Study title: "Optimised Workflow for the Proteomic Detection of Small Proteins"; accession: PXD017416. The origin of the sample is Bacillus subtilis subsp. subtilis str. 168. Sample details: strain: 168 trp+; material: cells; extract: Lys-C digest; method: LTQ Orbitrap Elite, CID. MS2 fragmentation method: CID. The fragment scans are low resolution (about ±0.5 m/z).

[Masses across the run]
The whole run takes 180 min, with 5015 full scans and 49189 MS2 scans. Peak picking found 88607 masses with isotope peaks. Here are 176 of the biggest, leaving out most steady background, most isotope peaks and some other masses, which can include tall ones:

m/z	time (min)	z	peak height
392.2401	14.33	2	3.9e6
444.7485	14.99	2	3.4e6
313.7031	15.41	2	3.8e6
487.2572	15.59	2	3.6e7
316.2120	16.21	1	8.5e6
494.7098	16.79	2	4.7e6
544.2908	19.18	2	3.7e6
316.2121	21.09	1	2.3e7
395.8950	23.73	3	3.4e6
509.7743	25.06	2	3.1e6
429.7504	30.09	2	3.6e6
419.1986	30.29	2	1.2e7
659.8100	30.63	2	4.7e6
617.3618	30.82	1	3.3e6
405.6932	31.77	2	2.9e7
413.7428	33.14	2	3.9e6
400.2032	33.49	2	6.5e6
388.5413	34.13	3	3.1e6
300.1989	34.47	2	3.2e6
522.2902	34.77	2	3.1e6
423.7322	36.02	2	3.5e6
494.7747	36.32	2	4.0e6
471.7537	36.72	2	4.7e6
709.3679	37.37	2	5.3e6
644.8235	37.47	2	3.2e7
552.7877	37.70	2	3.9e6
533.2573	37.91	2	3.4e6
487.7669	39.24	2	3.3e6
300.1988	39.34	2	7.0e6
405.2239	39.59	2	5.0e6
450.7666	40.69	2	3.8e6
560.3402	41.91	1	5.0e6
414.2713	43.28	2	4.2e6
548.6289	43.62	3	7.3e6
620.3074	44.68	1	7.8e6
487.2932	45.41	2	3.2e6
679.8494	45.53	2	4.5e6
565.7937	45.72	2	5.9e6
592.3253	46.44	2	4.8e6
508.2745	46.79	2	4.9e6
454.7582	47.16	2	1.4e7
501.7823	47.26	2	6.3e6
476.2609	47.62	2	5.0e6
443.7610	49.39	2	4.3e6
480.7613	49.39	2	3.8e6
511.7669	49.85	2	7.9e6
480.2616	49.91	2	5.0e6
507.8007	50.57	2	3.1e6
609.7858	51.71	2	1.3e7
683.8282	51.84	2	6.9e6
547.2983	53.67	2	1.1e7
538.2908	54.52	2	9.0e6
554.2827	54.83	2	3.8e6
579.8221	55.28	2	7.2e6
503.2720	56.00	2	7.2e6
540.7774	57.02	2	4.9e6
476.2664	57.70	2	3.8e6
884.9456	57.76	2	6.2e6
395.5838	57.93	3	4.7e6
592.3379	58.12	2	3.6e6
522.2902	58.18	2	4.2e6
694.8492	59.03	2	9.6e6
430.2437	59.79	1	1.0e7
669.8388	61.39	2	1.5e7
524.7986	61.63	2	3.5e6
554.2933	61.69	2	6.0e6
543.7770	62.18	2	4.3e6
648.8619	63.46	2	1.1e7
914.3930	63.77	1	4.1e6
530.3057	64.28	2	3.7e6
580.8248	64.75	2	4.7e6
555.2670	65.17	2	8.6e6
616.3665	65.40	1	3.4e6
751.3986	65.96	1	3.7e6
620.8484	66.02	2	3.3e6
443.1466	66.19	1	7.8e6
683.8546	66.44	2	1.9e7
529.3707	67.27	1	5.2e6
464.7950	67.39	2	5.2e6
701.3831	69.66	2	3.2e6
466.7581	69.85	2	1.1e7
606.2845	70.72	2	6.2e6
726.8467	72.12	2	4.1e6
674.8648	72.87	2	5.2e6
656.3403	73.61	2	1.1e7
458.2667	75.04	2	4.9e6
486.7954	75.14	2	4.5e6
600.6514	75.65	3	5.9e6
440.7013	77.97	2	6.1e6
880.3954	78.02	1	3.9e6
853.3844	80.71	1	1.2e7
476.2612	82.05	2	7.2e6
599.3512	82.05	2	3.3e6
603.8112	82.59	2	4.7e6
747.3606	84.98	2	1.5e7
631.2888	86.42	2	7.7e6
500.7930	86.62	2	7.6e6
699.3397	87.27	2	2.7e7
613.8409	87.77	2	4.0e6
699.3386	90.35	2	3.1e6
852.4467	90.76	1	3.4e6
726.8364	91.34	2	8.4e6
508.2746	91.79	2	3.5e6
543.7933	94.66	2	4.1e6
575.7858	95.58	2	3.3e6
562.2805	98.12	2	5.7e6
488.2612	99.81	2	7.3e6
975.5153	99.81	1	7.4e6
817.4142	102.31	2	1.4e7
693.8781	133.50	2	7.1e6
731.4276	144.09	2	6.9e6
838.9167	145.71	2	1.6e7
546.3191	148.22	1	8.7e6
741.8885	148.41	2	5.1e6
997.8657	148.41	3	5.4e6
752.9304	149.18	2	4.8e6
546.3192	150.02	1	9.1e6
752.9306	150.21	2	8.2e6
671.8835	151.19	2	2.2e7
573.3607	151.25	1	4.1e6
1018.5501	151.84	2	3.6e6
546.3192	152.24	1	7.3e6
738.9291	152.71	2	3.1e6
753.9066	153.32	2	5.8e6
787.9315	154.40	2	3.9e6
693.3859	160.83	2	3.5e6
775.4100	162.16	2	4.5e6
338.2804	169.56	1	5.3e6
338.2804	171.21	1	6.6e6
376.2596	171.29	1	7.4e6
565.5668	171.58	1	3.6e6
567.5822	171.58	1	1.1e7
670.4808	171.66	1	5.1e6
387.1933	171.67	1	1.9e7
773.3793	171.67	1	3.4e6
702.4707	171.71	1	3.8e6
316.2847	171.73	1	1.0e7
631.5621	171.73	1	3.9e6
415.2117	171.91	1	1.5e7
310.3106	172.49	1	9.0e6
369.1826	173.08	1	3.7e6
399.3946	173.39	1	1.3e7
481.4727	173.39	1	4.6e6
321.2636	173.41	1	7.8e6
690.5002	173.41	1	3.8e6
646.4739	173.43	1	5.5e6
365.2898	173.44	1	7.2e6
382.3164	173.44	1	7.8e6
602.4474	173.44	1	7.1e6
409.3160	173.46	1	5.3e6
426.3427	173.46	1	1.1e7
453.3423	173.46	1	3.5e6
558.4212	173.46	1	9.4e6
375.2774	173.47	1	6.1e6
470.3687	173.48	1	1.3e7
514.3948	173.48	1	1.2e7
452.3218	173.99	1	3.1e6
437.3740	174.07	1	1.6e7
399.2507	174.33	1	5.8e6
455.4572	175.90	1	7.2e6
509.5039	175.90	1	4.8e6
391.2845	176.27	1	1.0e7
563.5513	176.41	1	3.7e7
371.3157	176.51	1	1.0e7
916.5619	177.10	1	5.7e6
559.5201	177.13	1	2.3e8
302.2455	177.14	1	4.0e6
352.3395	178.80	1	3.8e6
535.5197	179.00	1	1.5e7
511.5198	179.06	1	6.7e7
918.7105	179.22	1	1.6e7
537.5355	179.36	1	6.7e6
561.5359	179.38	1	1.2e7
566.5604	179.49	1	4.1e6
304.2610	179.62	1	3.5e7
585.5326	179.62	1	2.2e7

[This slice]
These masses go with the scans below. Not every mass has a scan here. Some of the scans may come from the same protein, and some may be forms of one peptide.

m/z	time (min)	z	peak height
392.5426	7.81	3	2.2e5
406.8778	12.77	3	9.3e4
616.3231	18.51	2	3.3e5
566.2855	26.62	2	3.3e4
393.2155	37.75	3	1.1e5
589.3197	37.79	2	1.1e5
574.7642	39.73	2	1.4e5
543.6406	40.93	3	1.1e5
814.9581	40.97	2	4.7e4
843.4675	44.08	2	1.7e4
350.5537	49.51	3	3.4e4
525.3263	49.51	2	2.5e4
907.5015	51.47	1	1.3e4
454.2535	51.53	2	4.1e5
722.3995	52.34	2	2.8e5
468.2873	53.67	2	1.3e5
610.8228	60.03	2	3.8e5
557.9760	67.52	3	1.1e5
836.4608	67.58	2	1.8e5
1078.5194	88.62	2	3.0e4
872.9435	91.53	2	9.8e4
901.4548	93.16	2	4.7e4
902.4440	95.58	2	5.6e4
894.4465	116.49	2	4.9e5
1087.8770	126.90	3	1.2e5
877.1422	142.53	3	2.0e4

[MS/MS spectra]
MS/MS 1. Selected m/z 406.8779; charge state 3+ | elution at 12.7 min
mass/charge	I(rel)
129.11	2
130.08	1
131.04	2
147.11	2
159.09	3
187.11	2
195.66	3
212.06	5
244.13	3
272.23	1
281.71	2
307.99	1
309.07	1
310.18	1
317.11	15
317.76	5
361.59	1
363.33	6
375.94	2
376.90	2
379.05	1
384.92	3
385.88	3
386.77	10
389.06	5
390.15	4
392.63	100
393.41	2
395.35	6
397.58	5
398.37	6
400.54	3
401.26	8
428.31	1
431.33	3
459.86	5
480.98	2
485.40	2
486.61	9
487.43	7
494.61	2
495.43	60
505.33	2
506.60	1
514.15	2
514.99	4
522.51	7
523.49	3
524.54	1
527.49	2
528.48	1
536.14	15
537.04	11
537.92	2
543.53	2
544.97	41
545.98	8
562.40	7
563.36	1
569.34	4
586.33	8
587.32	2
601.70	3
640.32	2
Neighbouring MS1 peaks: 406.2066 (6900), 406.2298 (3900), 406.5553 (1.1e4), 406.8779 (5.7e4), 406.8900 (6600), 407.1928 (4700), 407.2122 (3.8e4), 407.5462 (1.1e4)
Peak annotations: 147.11: y_1, 281.71: y_5²⁺, 317.11: y_6²⁺, 459.86: y_8²⁺, 486.61: y_9-H2O²⁺ or y_9-NH3²⁺, 495.43: y_9²⁺, 544.97: y_10²⁺, 562.40: y_5, 563.36: y_5 isotope, 586.33: b_5, 587.32: b_5 isotope
Leading candidate: [Carbamyl]-SVAREAGDRSK (90%)

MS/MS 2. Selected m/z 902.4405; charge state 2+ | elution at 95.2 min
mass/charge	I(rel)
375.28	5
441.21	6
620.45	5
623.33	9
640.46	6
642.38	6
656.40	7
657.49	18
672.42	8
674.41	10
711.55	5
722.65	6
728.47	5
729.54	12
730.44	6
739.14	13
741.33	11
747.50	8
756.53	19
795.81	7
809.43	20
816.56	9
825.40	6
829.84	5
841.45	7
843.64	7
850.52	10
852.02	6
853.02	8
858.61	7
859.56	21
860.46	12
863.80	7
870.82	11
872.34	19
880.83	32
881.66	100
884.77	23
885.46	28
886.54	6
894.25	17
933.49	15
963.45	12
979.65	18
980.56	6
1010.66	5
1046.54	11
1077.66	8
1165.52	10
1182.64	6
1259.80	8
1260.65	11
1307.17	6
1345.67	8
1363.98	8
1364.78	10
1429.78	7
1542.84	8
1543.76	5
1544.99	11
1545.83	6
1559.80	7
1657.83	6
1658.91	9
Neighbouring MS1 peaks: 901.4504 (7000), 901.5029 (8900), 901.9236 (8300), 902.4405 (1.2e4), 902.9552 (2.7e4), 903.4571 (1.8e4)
Peak annotations: 375.28: y_3, 441.21: b_4, 672.42: y_6, 728.47: b_7, 729.54: y_7, 730.44: y_7 isotope, 816.56: y_8, 841.45: b_8, 963.45: y_9, 1345.67: y_13-H2O, 1363.98: y_13, 1429.78: b_14, 1544.99: b_15, 1545.83: b_15 isotope, 1657.83: b_16
Leading candidate: [Carbamyl]-GIQVGTEIM[Oxidation]SGPEADIK (85%)

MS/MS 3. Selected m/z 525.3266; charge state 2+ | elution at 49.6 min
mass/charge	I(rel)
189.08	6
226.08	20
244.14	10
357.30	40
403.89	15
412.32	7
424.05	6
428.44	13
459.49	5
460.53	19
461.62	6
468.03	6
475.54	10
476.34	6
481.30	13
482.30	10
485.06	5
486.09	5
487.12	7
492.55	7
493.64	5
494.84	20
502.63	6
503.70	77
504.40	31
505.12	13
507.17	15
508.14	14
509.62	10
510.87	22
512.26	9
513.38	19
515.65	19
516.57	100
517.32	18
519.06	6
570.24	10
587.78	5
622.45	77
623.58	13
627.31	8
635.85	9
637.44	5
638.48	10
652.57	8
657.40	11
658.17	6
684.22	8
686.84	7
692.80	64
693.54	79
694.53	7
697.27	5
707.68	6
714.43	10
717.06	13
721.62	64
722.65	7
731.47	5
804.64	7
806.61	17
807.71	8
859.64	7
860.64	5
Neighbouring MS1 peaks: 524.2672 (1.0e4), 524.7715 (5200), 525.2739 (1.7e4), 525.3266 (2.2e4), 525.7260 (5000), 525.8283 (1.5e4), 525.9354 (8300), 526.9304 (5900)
Peak annotations: 244.14: b_2, 357.30: b_3, 403.89: y_7²⁺, 412.32: y_3, 428.44: b_4, 460.53: y_8²⁺, 516.57: parent-H2O²⁺, 622.45: y_5, 623.58: y_5 isotope, 638.48: b_6, 693.54: y_6, 694.53: y_6 isotope, 806.61: y_7, 807.71: y_7 isotope
Leading candidate: [Carbamyl]-SLLAPLHKK (90%)

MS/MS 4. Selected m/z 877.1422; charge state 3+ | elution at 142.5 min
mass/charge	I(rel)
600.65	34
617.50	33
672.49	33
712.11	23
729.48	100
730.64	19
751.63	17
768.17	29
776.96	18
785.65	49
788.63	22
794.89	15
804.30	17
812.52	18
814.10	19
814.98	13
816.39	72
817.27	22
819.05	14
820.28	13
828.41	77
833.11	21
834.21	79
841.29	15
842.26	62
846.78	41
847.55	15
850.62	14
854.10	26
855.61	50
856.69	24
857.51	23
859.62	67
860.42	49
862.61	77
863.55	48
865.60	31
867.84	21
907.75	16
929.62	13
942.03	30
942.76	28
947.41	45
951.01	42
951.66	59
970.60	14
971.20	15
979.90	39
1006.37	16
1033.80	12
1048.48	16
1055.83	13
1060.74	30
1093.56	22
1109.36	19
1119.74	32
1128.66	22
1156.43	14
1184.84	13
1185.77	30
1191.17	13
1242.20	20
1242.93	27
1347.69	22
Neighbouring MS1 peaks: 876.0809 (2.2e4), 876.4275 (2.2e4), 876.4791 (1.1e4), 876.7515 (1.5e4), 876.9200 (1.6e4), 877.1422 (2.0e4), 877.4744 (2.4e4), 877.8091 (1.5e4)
Peak annotations: none made
Leading candidate: unassigned

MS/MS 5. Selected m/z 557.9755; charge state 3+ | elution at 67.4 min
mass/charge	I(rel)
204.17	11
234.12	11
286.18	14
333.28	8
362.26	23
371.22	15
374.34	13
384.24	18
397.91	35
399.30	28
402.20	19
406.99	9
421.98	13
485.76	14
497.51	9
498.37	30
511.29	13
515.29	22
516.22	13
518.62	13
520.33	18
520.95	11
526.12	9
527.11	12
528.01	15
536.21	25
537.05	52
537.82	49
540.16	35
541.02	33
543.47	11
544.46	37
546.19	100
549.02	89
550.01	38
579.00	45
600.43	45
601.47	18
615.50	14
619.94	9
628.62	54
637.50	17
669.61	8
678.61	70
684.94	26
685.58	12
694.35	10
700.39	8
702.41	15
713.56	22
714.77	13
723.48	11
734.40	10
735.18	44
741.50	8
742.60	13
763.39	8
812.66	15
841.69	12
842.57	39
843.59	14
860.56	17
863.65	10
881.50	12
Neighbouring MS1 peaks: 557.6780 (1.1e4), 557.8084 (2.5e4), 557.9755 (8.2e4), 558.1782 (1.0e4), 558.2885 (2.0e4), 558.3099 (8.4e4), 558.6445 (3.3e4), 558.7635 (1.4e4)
Peak annotations: 204.17: y_2, 286.18: b_3, 397.91: b_8-H2O²⁺, 399.30: b_4, 402.20: y_8²⁺, 406.99: b_8²⁺, 485.76: b_10²⁺, 498.37: b_5, 544.46: y_5, 615.50: y_6, 637.50: y_13²⁺ or b_6-NH3, 669.61: b_14-H2O²⁺, 678.61: b_14²⁺, 694.35: y_14²⁺, 702.41: y_7, 723.48: b_7-H2O, 735.18: b_15²⁺, 741.50: b_7, 763.39: b_16²⁺, 812.66: b_8, 860.56: y_9
Leading candidate: [Carbamyl]-GGQLVRSAGTSAQVLGK (85%)

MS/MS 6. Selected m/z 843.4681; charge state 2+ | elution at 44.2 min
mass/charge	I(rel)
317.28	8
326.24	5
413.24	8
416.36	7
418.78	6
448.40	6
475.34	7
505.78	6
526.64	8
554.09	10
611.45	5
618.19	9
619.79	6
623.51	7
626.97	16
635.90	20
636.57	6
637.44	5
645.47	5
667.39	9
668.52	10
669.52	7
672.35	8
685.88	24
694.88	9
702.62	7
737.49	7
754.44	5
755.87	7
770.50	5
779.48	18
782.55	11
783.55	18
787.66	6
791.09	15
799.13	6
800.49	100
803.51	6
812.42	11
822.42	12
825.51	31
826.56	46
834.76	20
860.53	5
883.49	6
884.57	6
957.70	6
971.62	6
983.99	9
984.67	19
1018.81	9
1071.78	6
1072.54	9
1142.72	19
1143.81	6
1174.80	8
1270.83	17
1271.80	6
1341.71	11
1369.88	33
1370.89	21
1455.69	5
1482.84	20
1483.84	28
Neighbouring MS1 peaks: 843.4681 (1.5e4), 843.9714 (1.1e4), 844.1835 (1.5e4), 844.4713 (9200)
Compared with scan 5, the neutral mass is about 14.02 Da heavier. Recurring here: scan 5's y_7 and y_9. Moved by the same mass, divided by the ion's charge: that scan's b_4 to 413.24, b_8 to 826.56, b_16²⁺ to 770.50.
Peak annotations: 317.28: y_3, 413.24: b_4, 416.36: y_4, 635.90: b_13²⁺, 668.52: b_6, 702.62: y_7, 737.49: b_7-H2O, 770.50: b_16²⁺, 803.51: y_8, 826.56: b_8, 834.76: parent-H2O²⁺, 860.53: y_9, 883.49: b_9, 984.67: b_10, 1018.81: y_11, 1071.78: b_11, 1142.72: b_12, 1143.81: b_12 isotope, 1174.80: y_12, 1270.83: b_13, 1271.80: b_13 isotope, 1369.88: b_14, 1370.89: b_14 isotope, 1482.84: b_15
Leading candidate: [Carbamidomethyl]-GGQLVRSAGTSAQVLGK (65%)

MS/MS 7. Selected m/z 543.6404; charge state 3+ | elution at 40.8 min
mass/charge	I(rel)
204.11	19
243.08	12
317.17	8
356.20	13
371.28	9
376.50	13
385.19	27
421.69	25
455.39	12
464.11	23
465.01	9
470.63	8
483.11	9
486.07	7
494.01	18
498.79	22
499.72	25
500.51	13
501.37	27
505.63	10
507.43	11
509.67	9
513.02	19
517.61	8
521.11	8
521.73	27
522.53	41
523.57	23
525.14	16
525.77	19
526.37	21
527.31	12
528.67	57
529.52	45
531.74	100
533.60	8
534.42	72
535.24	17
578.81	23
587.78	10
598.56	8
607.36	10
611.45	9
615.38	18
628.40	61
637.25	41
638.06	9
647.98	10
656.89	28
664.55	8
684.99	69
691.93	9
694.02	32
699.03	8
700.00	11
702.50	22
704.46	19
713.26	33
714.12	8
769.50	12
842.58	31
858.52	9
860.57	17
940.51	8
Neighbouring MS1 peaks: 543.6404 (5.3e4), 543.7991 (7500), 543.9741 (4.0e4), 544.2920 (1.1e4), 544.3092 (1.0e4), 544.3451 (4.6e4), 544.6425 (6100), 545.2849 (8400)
Compared with scan 5, this peptide measures about 43.01 Da lighter. Recurring here: that scan's y_2, y_6, y_7, y_9 and y_14²⁺. Shifted by that mass, divided by the ion's charge: that scan's b_3 to 243.08, b_4 to 356.20, b_8 to 769.50, b_8²⁺ to 385.19, b_10²⁺ to 464.11.
Peak annotations: 204.11: y_2, 243.08: b_3, 317.17: y_3, 356.20: b_4, 385.19: b_8²⁺, 455.39: b_5 or b_10-H2O²⁺, 464.11: b_10²⁺, 509.67: y_11²⁺, 526.37: y_5-H2O, 534.42: b_12-H2O²⁺, 587.78: y_12²⁺, 607.36: b_13²⁺, 611.45: b_6, 615.38: y_6, 637.25: y_13²⁺, 647.98: b_14-H2O²⁺, 656.89: b_14²⁺, 694.02: y_14²⁺, 702.50: y_7, 713.26: b_15²⁺, 769.50: b_8, 860.57: y_9
Leading candidate: GGQLVRSAGTSAQVLGK (99%)

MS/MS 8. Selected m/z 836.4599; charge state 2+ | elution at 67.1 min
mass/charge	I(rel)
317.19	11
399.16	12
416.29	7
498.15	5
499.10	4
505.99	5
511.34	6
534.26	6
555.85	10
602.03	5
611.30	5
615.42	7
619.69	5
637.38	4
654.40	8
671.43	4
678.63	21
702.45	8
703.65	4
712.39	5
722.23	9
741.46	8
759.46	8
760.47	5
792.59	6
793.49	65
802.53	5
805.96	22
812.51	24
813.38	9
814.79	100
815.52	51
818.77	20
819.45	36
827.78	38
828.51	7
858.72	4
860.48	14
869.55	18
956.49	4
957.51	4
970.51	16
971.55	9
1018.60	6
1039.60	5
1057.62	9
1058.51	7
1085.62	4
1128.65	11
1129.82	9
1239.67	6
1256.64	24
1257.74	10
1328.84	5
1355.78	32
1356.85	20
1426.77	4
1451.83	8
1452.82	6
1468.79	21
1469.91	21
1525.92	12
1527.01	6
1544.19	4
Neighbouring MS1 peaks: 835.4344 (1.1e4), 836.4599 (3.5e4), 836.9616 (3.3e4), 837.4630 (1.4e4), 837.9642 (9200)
The same neutral mass as scan 5, in a different charge state and at about the same time. Shared peaks include that scan's b_4, b_5, b_7, b_8, b_14²⁺, y_6, y_7 and y_9.
Peak annotations: 317.19: y_3, 399.16: b_4, 416.29: y_4, 498.15: b_5, 615.42: y_6, 637.38: b_6-NH3, 654.40: b_6, 678.63: b_14²⁺, 702.45: y_7, 703.65: y_7 isotope, 741.46: b_7, 812.51: b_8, 813.38: b_8 isotope, 827.78: parent-H2O²⁺, 860.48: y_9, 869.55: b_9, 970.51: b_10, 971.55: b_10 isotope, 1018.60: y_11, 1039.60: b_11-H2O, 1057.62: b_11, 1058.51: b_11 isotope, 1128.65: b_12, 1129.82: b_12 isotope, 1239.67: b_13-NH3, 1256.64: b_13, 1257.74: b_13 isotope, 1355.78: b_14, 1356.85: b_14 isotope, 1451.83: b_15-NH3, 1452.82: b_15-NH3 isotope, 1468.79: b_15, 1469.91: b_15 isotope, 1525.92: b_16, 1527.01: b_16 isotope
Leading candidate: [Carbamyl]-GGQLVRSAGTSAQVLGK (75%)

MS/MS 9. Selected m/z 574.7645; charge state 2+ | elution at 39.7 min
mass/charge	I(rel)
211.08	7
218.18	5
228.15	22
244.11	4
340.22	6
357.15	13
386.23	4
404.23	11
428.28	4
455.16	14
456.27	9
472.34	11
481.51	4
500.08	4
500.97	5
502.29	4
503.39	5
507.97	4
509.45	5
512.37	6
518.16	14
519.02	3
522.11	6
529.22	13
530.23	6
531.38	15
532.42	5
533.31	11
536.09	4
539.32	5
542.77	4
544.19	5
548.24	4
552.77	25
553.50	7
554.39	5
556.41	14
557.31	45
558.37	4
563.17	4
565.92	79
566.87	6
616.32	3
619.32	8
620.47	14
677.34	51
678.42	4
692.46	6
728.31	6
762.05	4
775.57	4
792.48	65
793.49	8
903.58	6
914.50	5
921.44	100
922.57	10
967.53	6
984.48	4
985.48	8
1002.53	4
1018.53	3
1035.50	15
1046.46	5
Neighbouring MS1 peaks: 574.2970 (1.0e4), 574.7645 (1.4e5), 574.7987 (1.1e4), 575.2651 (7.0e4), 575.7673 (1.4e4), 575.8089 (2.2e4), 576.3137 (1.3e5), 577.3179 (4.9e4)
Peak annotations: 211.08: b_2-NH3, 218.18: y_2, 228.15: b_2, 340.22: b_3-NH3, 357.15: b_3, 386.23: y_3-H2O, 404.23: y_3, 455.16: b_4-NH3, 472.34: b_4, 518.16: y_9²⁺, 529.22: b_5, 533.31: y_4, 565.92: parent-H2O²⁺, 616.32: b_6, 620.47: y_5, 677.34: y_6, 678.42: y_6 isotope, 728.31: b_7-NH3, 792.48: y_7, 793.49: y_7 isotope, 921.44: y_8, 922.57: y_8 isotope, 984.48: b_9-H2O, 985.48: b_9-NH3, 1002.53: b_9, 1018.53: y_9-NH3, 1035.50: y_9
Leading candidate: LNEDGSEWAK (99%)

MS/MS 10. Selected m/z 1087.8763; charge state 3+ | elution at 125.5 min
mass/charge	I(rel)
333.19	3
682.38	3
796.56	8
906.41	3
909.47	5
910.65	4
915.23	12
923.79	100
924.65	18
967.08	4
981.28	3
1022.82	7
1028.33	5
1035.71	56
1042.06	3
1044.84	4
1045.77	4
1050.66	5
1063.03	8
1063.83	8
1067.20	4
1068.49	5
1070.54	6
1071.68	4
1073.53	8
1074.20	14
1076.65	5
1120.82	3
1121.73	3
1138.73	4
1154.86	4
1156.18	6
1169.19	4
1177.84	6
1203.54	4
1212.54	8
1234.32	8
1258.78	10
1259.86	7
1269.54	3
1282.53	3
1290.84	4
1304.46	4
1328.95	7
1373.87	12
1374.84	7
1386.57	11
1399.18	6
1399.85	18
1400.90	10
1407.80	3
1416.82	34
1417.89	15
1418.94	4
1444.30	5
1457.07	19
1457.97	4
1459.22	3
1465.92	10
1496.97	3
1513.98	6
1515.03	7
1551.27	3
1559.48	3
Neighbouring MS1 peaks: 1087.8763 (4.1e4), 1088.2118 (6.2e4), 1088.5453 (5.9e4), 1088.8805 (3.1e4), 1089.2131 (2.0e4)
Peak annotations: 333.19: y_3, 682.38: y_6, 796.56: y_7, 909.47: y_8, 923.79: y_17²⁺, 981.28: y_18²⁺, 1022.82: y_9, 1138.73: b_11, 1290.84: b_24²⁺, 1373.87: y_13-H2O, 1399.85: b_13-NH3, 1400.90: b_13-NH3 isotope, 1407.80: b_26²⁺, 1416.82: b_13, 1417.89: b_13 isotope, 1513.98: b_14
Leading candidate: [Carbamyl]-DGIPGRVATVEYDPNRSANIALINYADGEK (30%)

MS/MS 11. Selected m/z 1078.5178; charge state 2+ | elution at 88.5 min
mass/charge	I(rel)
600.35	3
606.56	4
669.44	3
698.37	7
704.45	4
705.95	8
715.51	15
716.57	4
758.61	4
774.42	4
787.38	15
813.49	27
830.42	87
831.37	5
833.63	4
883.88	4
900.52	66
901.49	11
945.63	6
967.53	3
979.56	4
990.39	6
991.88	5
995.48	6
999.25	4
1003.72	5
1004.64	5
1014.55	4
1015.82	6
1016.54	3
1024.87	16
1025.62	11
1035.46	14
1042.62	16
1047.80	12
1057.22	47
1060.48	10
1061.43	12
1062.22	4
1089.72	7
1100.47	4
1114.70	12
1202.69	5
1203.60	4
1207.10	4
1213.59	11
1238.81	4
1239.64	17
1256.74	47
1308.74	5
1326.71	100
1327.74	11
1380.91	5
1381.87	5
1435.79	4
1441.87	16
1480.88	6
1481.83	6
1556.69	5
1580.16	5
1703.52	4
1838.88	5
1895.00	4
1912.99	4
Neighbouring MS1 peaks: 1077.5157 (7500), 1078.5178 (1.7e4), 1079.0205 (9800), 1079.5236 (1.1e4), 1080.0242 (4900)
Peak annotations: 600.35: b_5, 698.37: b_6-NH3, 704.45: y_7, 715.51: b_6, 716.57: b_6 isotope, 813.49: b_7-NH3, 830.42: b_7, 831.37: b_7 isotope, 900.52: y_9, 901.49: y_9 isotope, 1014.55: a_9, 1025.62: b_9-NH3, 1042.62: b_9, 1114.70: y_11, 1238.81: b_11-H2O, 1239.64: b_11-NH3, 1256.74: b_11, 1308.74: y_13-H2O, 1326.71: y_13, 1327.74: y_13 isotope, 1435.79: b_13-NH3, 1441.87: y_14, 1481.83: a_14, 1556.69: y_15, 1838.88: b_17-NH3
Leading candidate: [Carbamyl]-ISVRTDDPDVDPVGSC[Carbamidomethyl]VGPK (30%)

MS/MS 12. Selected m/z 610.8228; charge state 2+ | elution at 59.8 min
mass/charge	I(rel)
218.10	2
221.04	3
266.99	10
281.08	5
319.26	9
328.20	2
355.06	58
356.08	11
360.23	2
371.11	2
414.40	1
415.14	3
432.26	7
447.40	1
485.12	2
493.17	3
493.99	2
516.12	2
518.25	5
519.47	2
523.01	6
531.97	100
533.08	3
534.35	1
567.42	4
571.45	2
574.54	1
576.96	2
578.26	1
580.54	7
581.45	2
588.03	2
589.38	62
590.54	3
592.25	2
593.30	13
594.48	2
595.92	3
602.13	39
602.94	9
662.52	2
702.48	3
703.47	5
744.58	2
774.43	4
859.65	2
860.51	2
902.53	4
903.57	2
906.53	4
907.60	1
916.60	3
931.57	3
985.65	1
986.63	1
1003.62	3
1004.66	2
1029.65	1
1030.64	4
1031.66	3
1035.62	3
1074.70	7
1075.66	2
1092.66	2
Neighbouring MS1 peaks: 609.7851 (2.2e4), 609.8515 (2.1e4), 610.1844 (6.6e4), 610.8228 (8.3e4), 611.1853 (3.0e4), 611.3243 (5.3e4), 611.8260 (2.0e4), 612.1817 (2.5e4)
Peak annotations: 319.26: y_3, 531.97: y_10²⁺, 571.45: y_6-H2O, 589.38: y_6, 590.54: y_6 isotope, 602.13: parent-H2O²⁺, 702.48: y_7, 703.47: b_6, 774.43: b_7, 902.53: b_8, 903.57: b_8 isotope, 1003.62: b_9, 1004.66: b_9 isotope, 1074.70: b_10, 1075.66: b_10 isotope
Leading candidate: [Carbamyl]-DFGRIAAQTAK (85%)

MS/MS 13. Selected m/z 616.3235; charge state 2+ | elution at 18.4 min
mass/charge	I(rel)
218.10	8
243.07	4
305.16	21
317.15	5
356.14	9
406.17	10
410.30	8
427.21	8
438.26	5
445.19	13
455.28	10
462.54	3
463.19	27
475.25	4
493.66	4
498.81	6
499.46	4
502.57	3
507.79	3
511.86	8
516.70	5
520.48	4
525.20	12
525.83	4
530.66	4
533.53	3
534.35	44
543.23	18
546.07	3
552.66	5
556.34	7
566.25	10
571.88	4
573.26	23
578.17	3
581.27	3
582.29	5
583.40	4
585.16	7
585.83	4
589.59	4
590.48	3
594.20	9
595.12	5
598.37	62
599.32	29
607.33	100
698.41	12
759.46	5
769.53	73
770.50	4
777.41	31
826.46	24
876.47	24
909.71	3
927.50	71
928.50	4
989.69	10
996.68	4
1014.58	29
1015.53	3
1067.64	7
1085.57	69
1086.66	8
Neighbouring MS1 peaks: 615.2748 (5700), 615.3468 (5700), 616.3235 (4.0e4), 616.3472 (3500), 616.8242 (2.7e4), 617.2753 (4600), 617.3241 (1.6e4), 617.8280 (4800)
Relative to scan 7, the neutral mass is about 397.27 Da lighter. Recurring here: that scan's b_3, b_4 and b_8. Moved by the same mass: scan 7's y_6 to 218.10 (y_2 here), y_7 to 305.16 (y_3 here), y_9 to 463.19 (y_5 here).
Peak annotations: 218.10: y_2, 243.07: b_3, 305.16: y_3, 356.14: b_4, 406.17: y_4, 427.21: a_5, 438.26: b_5-NH3, 445.19: y_5-H2O, 455.28: b_5, 463.19: y_5, 534.35: y_6, 543.23: b_12²⁺, 607.33: parent-H2O²⁺, 698.41: b_7, 759.46: y_8-H2O, 769.53: b_8, 770.50: b_8 isotope, 777.41: y_8, 826.46: b_9, 876.47: y_9, 927.50: b_10, 928.50: b_10 isotope, 989.69: y_10, 996.68: b_11-H2O, 1014.58: b_11, 1015.53: b_11 isotope, 1067.64: b_12-H2O, 1085.57: b_12, 1086.66: b_12 isotope
Leading candidate: GGQLVRSAGTSAQ (99%)

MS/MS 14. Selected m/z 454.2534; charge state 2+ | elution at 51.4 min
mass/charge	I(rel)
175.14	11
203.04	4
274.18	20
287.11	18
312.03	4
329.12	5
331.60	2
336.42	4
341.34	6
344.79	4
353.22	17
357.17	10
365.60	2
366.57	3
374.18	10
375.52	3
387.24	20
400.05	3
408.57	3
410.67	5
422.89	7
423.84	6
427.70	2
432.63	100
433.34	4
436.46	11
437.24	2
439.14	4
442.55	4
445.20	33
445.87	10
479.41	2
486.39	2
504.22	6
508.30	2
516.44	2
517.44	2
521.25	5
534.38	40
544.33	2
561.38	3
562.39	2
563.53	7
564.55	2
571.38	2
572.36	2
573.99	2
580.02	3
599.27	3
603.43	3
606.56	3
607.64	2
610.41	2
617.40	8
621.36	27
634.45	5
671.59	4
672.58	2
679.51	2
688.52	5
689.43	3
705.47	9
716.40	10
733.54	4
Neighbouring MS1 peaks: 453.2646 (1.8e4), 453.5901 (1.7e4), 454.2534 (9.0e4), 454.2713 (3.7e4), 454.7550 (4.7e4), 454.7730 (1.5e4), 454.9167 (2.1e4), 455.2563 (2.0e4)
Peak annotations: 175.14: y_1, 203.04: b_2, 274.18: y_2, 353.22: y_5²⁺, 357.17: b_3-NH3, 374.18: b_3, 387.24: y_3, 445.20: parent-H2O²⁺, 504.22: b_4-NH3, 521.25: b_4, 534.38: y_4, 617.40: b_5-NH3, 705.47: y_5, 716.40: b_6-NH3
Leading candidate: SDK[Carbamyl]FIVR (90%)

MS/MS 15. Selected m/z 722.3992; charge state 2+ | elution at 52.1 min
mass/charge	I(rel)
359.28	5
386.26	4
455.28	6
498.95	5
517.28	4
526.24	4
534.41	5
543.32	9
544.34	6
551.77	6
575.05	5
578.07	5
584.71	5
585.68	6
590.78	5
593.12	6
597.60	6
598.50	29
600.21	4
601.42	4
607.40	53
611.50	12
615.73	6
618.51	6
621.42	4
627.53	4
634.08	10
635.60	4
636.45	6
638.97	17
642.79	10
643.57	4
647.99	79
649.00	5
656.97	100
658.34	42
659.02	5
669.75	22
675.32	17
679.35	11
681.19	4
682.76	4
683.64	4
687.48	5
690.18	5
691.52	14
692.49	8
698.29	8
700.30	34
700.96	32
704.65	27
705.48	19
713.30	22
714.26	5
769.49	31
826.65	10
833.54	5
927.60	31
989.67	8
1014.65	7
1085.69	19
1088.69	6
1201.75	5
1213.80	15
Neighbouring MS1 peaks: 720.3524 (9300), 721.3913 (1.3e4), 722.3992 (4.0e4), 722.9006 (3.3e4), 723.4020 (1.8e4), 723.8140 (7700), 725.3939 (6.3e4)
Relative to scan 7, this peptide measures about 185.12 Da lighter. The peaks in common include that scan's b_6, b_8, b_13²⁺ and b_14²⁺. Moved by the same mass: that scan's y_7 to 517.28 (y_5 here), y_9 to 675.32 (y_7 here).
Peak annotations: 359.28: y_3, 455.28: b_5, 517.28: y_5, 543.32: b_12²⁺, 607.40: b_13²⁺, 611.50: b_6, 618.51: y_6, 656.97: b_14²⁺, 675.32: y_7, 713.30: parent-H2O²⁺, 769.49: b_8, 826.65: b_9, 833.54: y_9, 927.60: b_10, 989.67: y_10, 1014.65: b_11, 1085.69: b_12, 1088.69: y_11, 1201.75: y_12, 1213.80: b_13
Leading candidate: GGQLVRSAGTSAQVL (99%)

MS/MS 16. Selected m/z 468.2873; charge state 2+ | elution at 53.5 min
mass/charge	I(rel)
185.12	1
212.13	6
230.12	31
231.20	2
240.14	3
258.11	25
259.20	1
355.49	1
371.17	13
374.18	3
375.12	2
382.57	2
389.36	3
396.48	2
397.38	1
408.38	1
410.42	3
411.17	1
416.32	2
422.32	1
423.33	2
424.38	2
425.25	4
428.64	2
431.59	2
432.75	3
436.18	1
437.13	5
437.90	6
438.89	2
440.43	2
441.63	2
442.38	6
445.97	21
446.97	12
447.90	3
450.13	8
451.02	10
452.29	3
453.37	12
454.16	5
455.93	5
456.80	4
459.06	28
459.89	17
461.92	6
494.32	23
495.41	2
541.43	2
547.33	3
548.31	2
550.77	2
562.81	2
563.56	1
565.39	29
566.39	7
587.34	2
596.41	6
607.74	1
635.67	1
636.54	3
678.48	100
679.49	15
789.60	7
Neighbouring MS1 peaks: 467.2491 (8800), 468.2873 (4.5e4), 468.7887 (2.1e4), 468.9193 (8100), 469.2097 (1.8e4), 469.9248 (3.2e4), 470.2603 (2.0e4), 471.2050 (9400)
Peak annotations: 230.12: a_2, 240.14: b_2-H2O, 258.11: b_2, 371.17: b_3, 396.48: y_7²⁺, 424.38: b_4-H2O, 442.38: b_4, 494.32: y_4, 495.41: y_4 isotope, 547.33: y_5-H2O, 565.39: y_5, 566.39: y_5 isotope, 678.48: y_6, 679.49: y_6 isotope, 789.60: b_7
Leading candidate: [Carbamidomethyl]-SLLAPLHK (75%)

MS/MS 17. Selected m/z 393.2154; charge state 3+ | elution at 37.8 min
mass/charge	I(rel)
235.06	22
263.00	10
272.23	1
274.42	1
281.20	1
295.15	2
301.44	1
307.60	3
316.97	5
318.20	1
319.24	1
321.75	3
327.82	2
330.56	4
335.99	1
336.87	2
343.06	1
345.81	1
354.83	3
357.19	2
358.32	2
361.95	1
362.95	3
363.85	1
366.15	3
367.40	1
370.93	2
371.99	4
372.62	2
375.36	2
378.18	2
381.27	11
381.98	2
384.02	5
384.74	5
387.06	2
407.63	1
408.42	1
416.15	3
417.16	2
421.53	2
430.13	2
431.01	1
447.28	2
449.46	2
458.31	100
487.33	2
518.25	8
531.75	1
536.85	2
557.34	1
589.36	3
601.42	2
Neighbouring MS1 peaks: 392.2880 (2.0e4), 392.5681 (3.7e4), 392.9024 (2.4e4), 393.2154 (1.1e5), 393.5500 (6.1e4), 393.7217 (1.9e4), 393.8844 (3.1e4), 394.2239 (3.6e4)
Peak annotations: 235.06: a_2, 263.00: b_2, 366.15: b_7²⁺, 447.28: y_4, 458.31: y_9²⁺, 518.25: y_5
Leading candidate: DFGRIAAQTAK (99%)

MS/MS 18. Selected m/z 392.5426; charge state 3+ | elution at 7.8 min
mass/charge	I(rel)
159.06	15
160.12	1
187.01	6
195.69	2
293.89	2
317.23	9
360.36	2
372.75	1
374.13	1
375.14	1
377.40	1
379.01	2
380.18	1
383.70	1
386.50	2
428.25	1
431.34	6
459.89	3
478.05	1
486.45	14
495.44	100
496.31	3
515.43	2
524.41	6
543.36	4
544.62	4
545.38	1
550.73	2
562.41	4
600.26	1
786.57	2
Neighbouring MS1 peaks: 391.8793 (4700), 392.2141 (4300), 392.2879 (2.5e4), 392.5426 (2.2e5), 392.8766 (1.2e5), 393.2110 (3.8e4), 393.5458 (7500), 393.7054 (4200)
Relative to scan 1, this peptide measures about 43.01 Da lighter. The peaks in common include that scan's y_5, y_6²⁺, y_8²⁺ and y_9²⁺. Shifted by that mass: that scan's b_5 to 543.36.
Peak annotations: 159.06: a_2, 187.01: b_2, 195.69: y_3²⁺, 317.23: y_6²⁺, 459.89: y_8²⁺, 486.45: y_9-H2O²⁺, 495.44: y_9²⁺, 543.36: b_5, 562.41: y_5
Leading candidate: SVAREAGDRSK (99%)

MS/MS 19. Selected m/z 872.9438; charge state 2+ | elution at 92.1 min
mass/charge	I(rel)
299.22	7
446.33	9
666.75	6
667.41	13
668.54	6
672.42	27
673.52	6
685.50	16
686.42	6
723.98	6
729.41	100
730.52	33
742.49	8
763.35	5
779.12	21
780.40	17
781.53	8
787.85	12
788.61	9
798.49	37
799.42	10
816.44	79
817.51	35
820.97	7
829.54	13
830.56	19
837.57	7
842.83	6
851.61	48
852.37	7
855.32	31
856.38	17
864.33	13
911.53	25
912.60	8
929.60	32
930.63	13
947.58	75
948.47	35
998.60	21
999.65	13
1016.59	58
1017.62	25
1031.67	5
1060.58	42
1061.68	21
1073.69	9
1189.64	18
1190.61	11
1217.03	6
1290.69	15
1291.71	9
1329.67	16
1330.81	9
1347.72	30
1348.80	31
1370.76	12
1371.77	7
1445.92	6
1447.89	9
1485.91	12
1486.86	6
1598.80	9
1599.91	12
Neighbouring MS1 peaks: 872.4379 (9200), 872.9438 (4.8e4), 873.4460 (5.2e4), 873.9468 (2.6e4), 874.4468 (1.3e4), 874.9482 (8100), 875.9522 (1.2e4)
Against scan 2, this peptide measures about 58.99 Da lighter. Shared peaks include that scan's y_6, y_7 and y_8. Shifted by that mass: scan 2's b_14 to 1370.76, b_16 to 1598.80.
Peak annotations: 299.22: b_3, 446.33: y_4, 667.41: b_7-H2O, 668.54: b_7-H2O isotope, 672.42: y_6, 673.52: y_6 isotope, 685.50: b_7, 686.42: b_7 isotope, 723.98: y_14²⁺, 729.41: y_7, 730.52: y_7 isotope, 779.12: y_15-H2O²⁺, 780.40: b_8-H2O, 787.85: y_15²⁺, 798.49: b_8, 816.44: y_8, 817.51: y_8 isotope, 864.33: parent-H2O²⁺, 911.53: b_9-H2O, 929.60: b_9, 930.63: b_9 isotope, 947.58: y_9, 948.47: y_9 isotope, 998.60: b_10-H2O, 999.65: b_10-H2O isotope, 1016.59: b_10, 1017.62: b_10 isotope, 1060.58: y_10, 1061.68: y_10 isotope, 1073.69: b_11, 1189.64: y_11, 1190.61: y_11 isotope, 1290.69: y_12, 1291.71: y_12 isotope, 1329.67: y_13-H2O, 1330.81: y_13-H2O isotope, 1347.72: y_13, 1348.80: y_13 isotope, 1370.76: b_14, 1371.77: b_14 isotope, 1598.80: b_16
Leading candidate: GIQVGTEIMSGPEADIK (99%)

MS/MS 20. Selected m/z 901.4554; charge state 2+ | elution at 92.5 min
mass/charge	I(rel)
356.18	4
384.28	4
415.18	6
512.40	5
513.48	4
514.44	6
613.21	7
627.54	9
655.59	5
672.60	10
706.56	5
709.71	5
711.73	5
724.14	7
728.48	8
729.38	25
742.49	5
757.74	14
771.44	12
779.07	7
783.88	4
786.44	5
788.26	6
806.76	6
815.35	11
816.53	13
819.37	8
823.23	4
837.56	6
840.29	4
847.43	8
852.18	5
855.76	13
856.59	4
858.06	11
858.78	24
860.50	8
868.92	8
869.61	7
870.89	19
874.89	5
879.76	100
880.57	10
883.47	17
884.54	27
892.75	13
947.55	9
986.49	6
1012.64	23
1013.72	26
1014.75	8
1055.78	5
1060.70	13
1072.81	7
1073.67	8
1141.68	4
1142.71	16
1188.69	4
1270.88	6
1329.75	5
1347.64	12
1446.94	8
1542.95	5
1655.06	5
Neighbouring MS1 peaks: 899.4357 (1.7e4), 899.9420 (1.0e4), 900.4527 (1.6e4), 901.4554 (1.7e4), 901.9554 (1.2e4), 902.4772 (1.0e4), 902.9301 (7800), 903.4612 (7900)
Against scan 19, this peptide measures about 57.02 Da heavier. Shared peaks include that scan's y_6, y_7, y_8, y_9, y_10, y_13, y_14²⁺ and y_15²⁺. Shifted by that mass: that scan's b_3 to 356.18, b_7 to 742.49, b_8 to 855.76, b_9 to 986.49, b_10 to 1073.67.
Peak annotations: 356.18: b_3, 512.40: b_5, 655.59: y_6-NH3, 672.60: y_6, 724.14: y_14²⁺, 729.38: y_7, 742.49: b_7, 788.26: y_15²⁺, 816.53: y_8, 837.56: b_8-H2O, 855.76: b_8, 856.59: b_8 isotope, 892.75: parent-H2O²⁺, 947.55: y_9, 986.49: b_9, 1055.78: b_10-H2O, 1060.70: y_10, 1073.67: b_10, 1329.75: y_13-H2O, 1347.64: y_13, 1446.94: y_14, 1542.95: b_15
Leading candidate: [Carbamidomethyl]-GIQVGTEIMSGPEADIK (70%)

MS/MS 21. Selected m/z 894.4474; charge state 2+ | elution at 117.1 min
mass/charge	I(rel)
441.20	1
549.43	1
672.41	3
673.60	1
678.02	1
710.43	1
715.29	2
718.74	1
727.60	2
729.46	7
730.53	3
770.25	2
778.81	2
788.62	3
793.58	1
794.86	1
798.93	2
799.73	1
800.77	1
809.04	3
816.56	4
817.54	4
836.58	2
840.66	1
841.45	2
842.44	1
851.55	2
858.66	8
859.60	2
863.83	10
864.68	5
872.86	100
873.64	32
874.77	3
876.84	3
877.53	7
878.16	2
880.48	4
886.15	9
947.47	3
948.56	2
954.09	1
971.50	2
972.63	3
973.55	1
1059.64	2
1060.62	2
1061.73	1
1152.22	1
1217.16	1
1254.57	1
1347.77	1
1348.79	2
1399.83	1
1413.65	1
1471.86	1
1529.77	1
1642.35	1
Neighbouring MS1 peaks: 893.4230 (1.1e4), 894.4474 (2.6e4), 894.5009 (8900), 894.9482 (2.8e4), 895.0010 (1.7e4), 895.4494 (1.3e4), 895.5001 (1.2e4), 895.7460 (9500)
Peak annotations: 672.41: y_6, 673.60: y_6 isotope, 729.46: y_7, 730.53: y_7 isotope, 816.56: y_8, 841.45: b_8, 842.44: b_8 isotope, 947.47: y_9, 972.63: b_9, 973.55: b_9 isotope, 1059.64: b_10
Leading candidate: [Carbamyl]-GIQVGTEIMSGPEADIK (35%)

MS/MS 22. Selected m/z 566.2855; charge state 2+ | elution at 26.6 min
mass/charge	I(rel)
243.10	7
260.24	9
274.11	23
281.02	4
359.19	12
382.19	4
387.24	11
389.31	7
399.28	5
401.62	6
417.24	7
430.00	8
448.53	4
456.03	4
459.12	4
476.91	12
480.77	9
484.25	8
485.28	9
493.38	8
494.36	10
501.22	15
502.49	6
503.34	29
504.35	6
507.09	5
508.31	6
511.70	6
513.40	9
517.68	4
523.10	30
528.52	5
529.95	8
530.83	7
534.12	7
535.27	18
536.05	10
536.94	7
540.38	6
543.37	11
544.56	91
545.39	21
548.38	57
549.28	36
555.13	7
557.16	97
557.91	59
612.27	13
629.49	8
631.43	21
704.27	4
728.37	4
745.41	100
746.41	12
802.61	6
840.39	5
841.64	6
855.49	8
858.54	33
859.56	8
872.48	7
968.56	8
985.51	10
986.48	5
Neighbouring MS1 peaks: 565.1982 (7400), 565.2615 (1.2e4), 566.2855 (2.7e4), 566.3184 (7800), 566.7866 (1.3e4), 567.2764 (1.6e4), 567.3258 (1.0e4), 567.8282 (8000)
Peak annotations: 260.24: y_2, 274.11: b_3, 359.19: a_4, 387.24: b_4, 389.31: y_3, 430.00: y_7²⁺, 484.25: b_5-NH3, 485.28: y_4-H2O or y_8-H2O²⁺, 494.36: y_8²⁺, 501.22: b_5, 503.34: y_4, 504.35: y_4 isotope, 523.10: y_9²⁺, 557.16: parent-H2O²⁺, 612.27: b_6-NH3, 631.43: y_5, 728.37: y_6-NH3, 745.41: y_6, 746.41: y_6 isotope, 855.49: b_8-NH3, 858.54: y_7, 859.56: y_7 isotope, 872.48: b_8, 968.56: b_9-NH3, 985.51: b_9, 986.48: b_9 isotope
Leading candidate: SGEINQNELK (99%)

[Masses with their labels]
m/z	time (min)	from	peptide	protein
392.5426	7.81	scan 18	SVAREAGDRSK	nusA
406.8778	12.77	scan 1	[Carbamyl]-SVAREAGDRSK	nusA
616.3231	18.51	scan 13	GGQLVRSAGTSAQ	rplB
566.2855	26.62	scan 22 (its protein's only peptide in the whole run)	SGEINQNELK	yrkA (rests on one peptide)
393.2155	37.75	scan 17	DFGRIAAQTAK	nusA
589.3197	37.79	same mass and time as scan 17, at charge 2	DFGRIAAQTAK	nusA
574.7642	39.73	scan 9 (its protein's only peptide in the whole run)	LNEDGSEWAK	kapB (rests on one peptide)
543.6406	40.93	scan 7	GGQLVRSAGTSAQVLGK	rplB
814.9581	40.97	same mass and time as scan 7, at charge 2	GGQLVRSAGTSAQVLGK	rplB
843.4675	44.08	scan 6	[Carbamidomethyl]-GGQLVRSAGTSAQVLGK (uncertain)	rplB, if the peptide is right
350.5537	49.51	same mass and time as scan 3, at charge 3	[Carbamyl]-SLLAPLHKK	rplB
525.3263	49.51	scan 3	[Carbamyl]-SLLAPLHKK	rplB
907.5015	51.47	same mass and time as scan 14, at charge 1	SDK[Carbamyl]FIVR	rplB
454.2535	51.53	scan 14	SDK[Carbamyl]FIVR	rplB
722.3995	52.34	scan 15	GGQLVRSAGTSAQVL	rplB
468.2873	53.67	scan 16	[Carbamidomethyl]-SLLAPLHK (uncertain)	rplB, if the peptide is right
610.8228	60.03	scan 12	[Carbamyl]-DFGRIAAQTAK	nusA
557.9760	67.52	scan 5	[Carbamyl]-GGQLVRSAGTSAQVLGK	rplB
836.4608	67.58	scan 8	[Carbamyl]-GGQLVRSAGTSAQVLGK (uncertain)	rplB, if the peptide is right
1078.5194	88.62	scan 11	[Carbamyl]-ISVRTDDPDVDPVGSC[Carbamidomethyl]VGPK (only a guess)	nusA, if the peptide is right
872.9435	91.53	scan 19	GIQVGTEIMSGPEADIK	rplB
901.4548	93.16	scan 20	[Carbamidomethyl]-GIQVGTEIMSGPEADIK (uncertain)	rplB, if the peptide is right
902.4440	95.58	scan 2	[Carbamyl]-GIQVGTEIM[Oxidation]SGPEADIK	rplB
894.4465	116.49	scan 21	[Carbamyl]-GIQVGTEIMSGPEADIK (only a guess)	rplB, if the peptide is right
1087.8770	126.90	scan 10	[Carbamyl]-DGIPGRVATVEYDPNRSANIALINYADGEK (only a guess)	rplB, if the peptide is right
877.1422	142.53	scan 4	not assigned	-

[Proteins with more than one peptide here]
- Scans 1, 12, 17 and 18: 2 peptides of Transcription termination/antitermination protein NusA (nusA, P32727). These scans cover residues 101-111 and 224-234 of its 371 residues. Scan 11 may belong here too.
- Scans 2, 3, 5, 7, 13, 14, 15 and 19: 6 peptides of Large ribosomal subunit protein uL2 (rplB, P42919). These scans cover residues 32-40, 109-125, 151-167 and 266-272 of its 277 residues. Scans 6, 8, 10, 16, 20 and 21 may belong here too.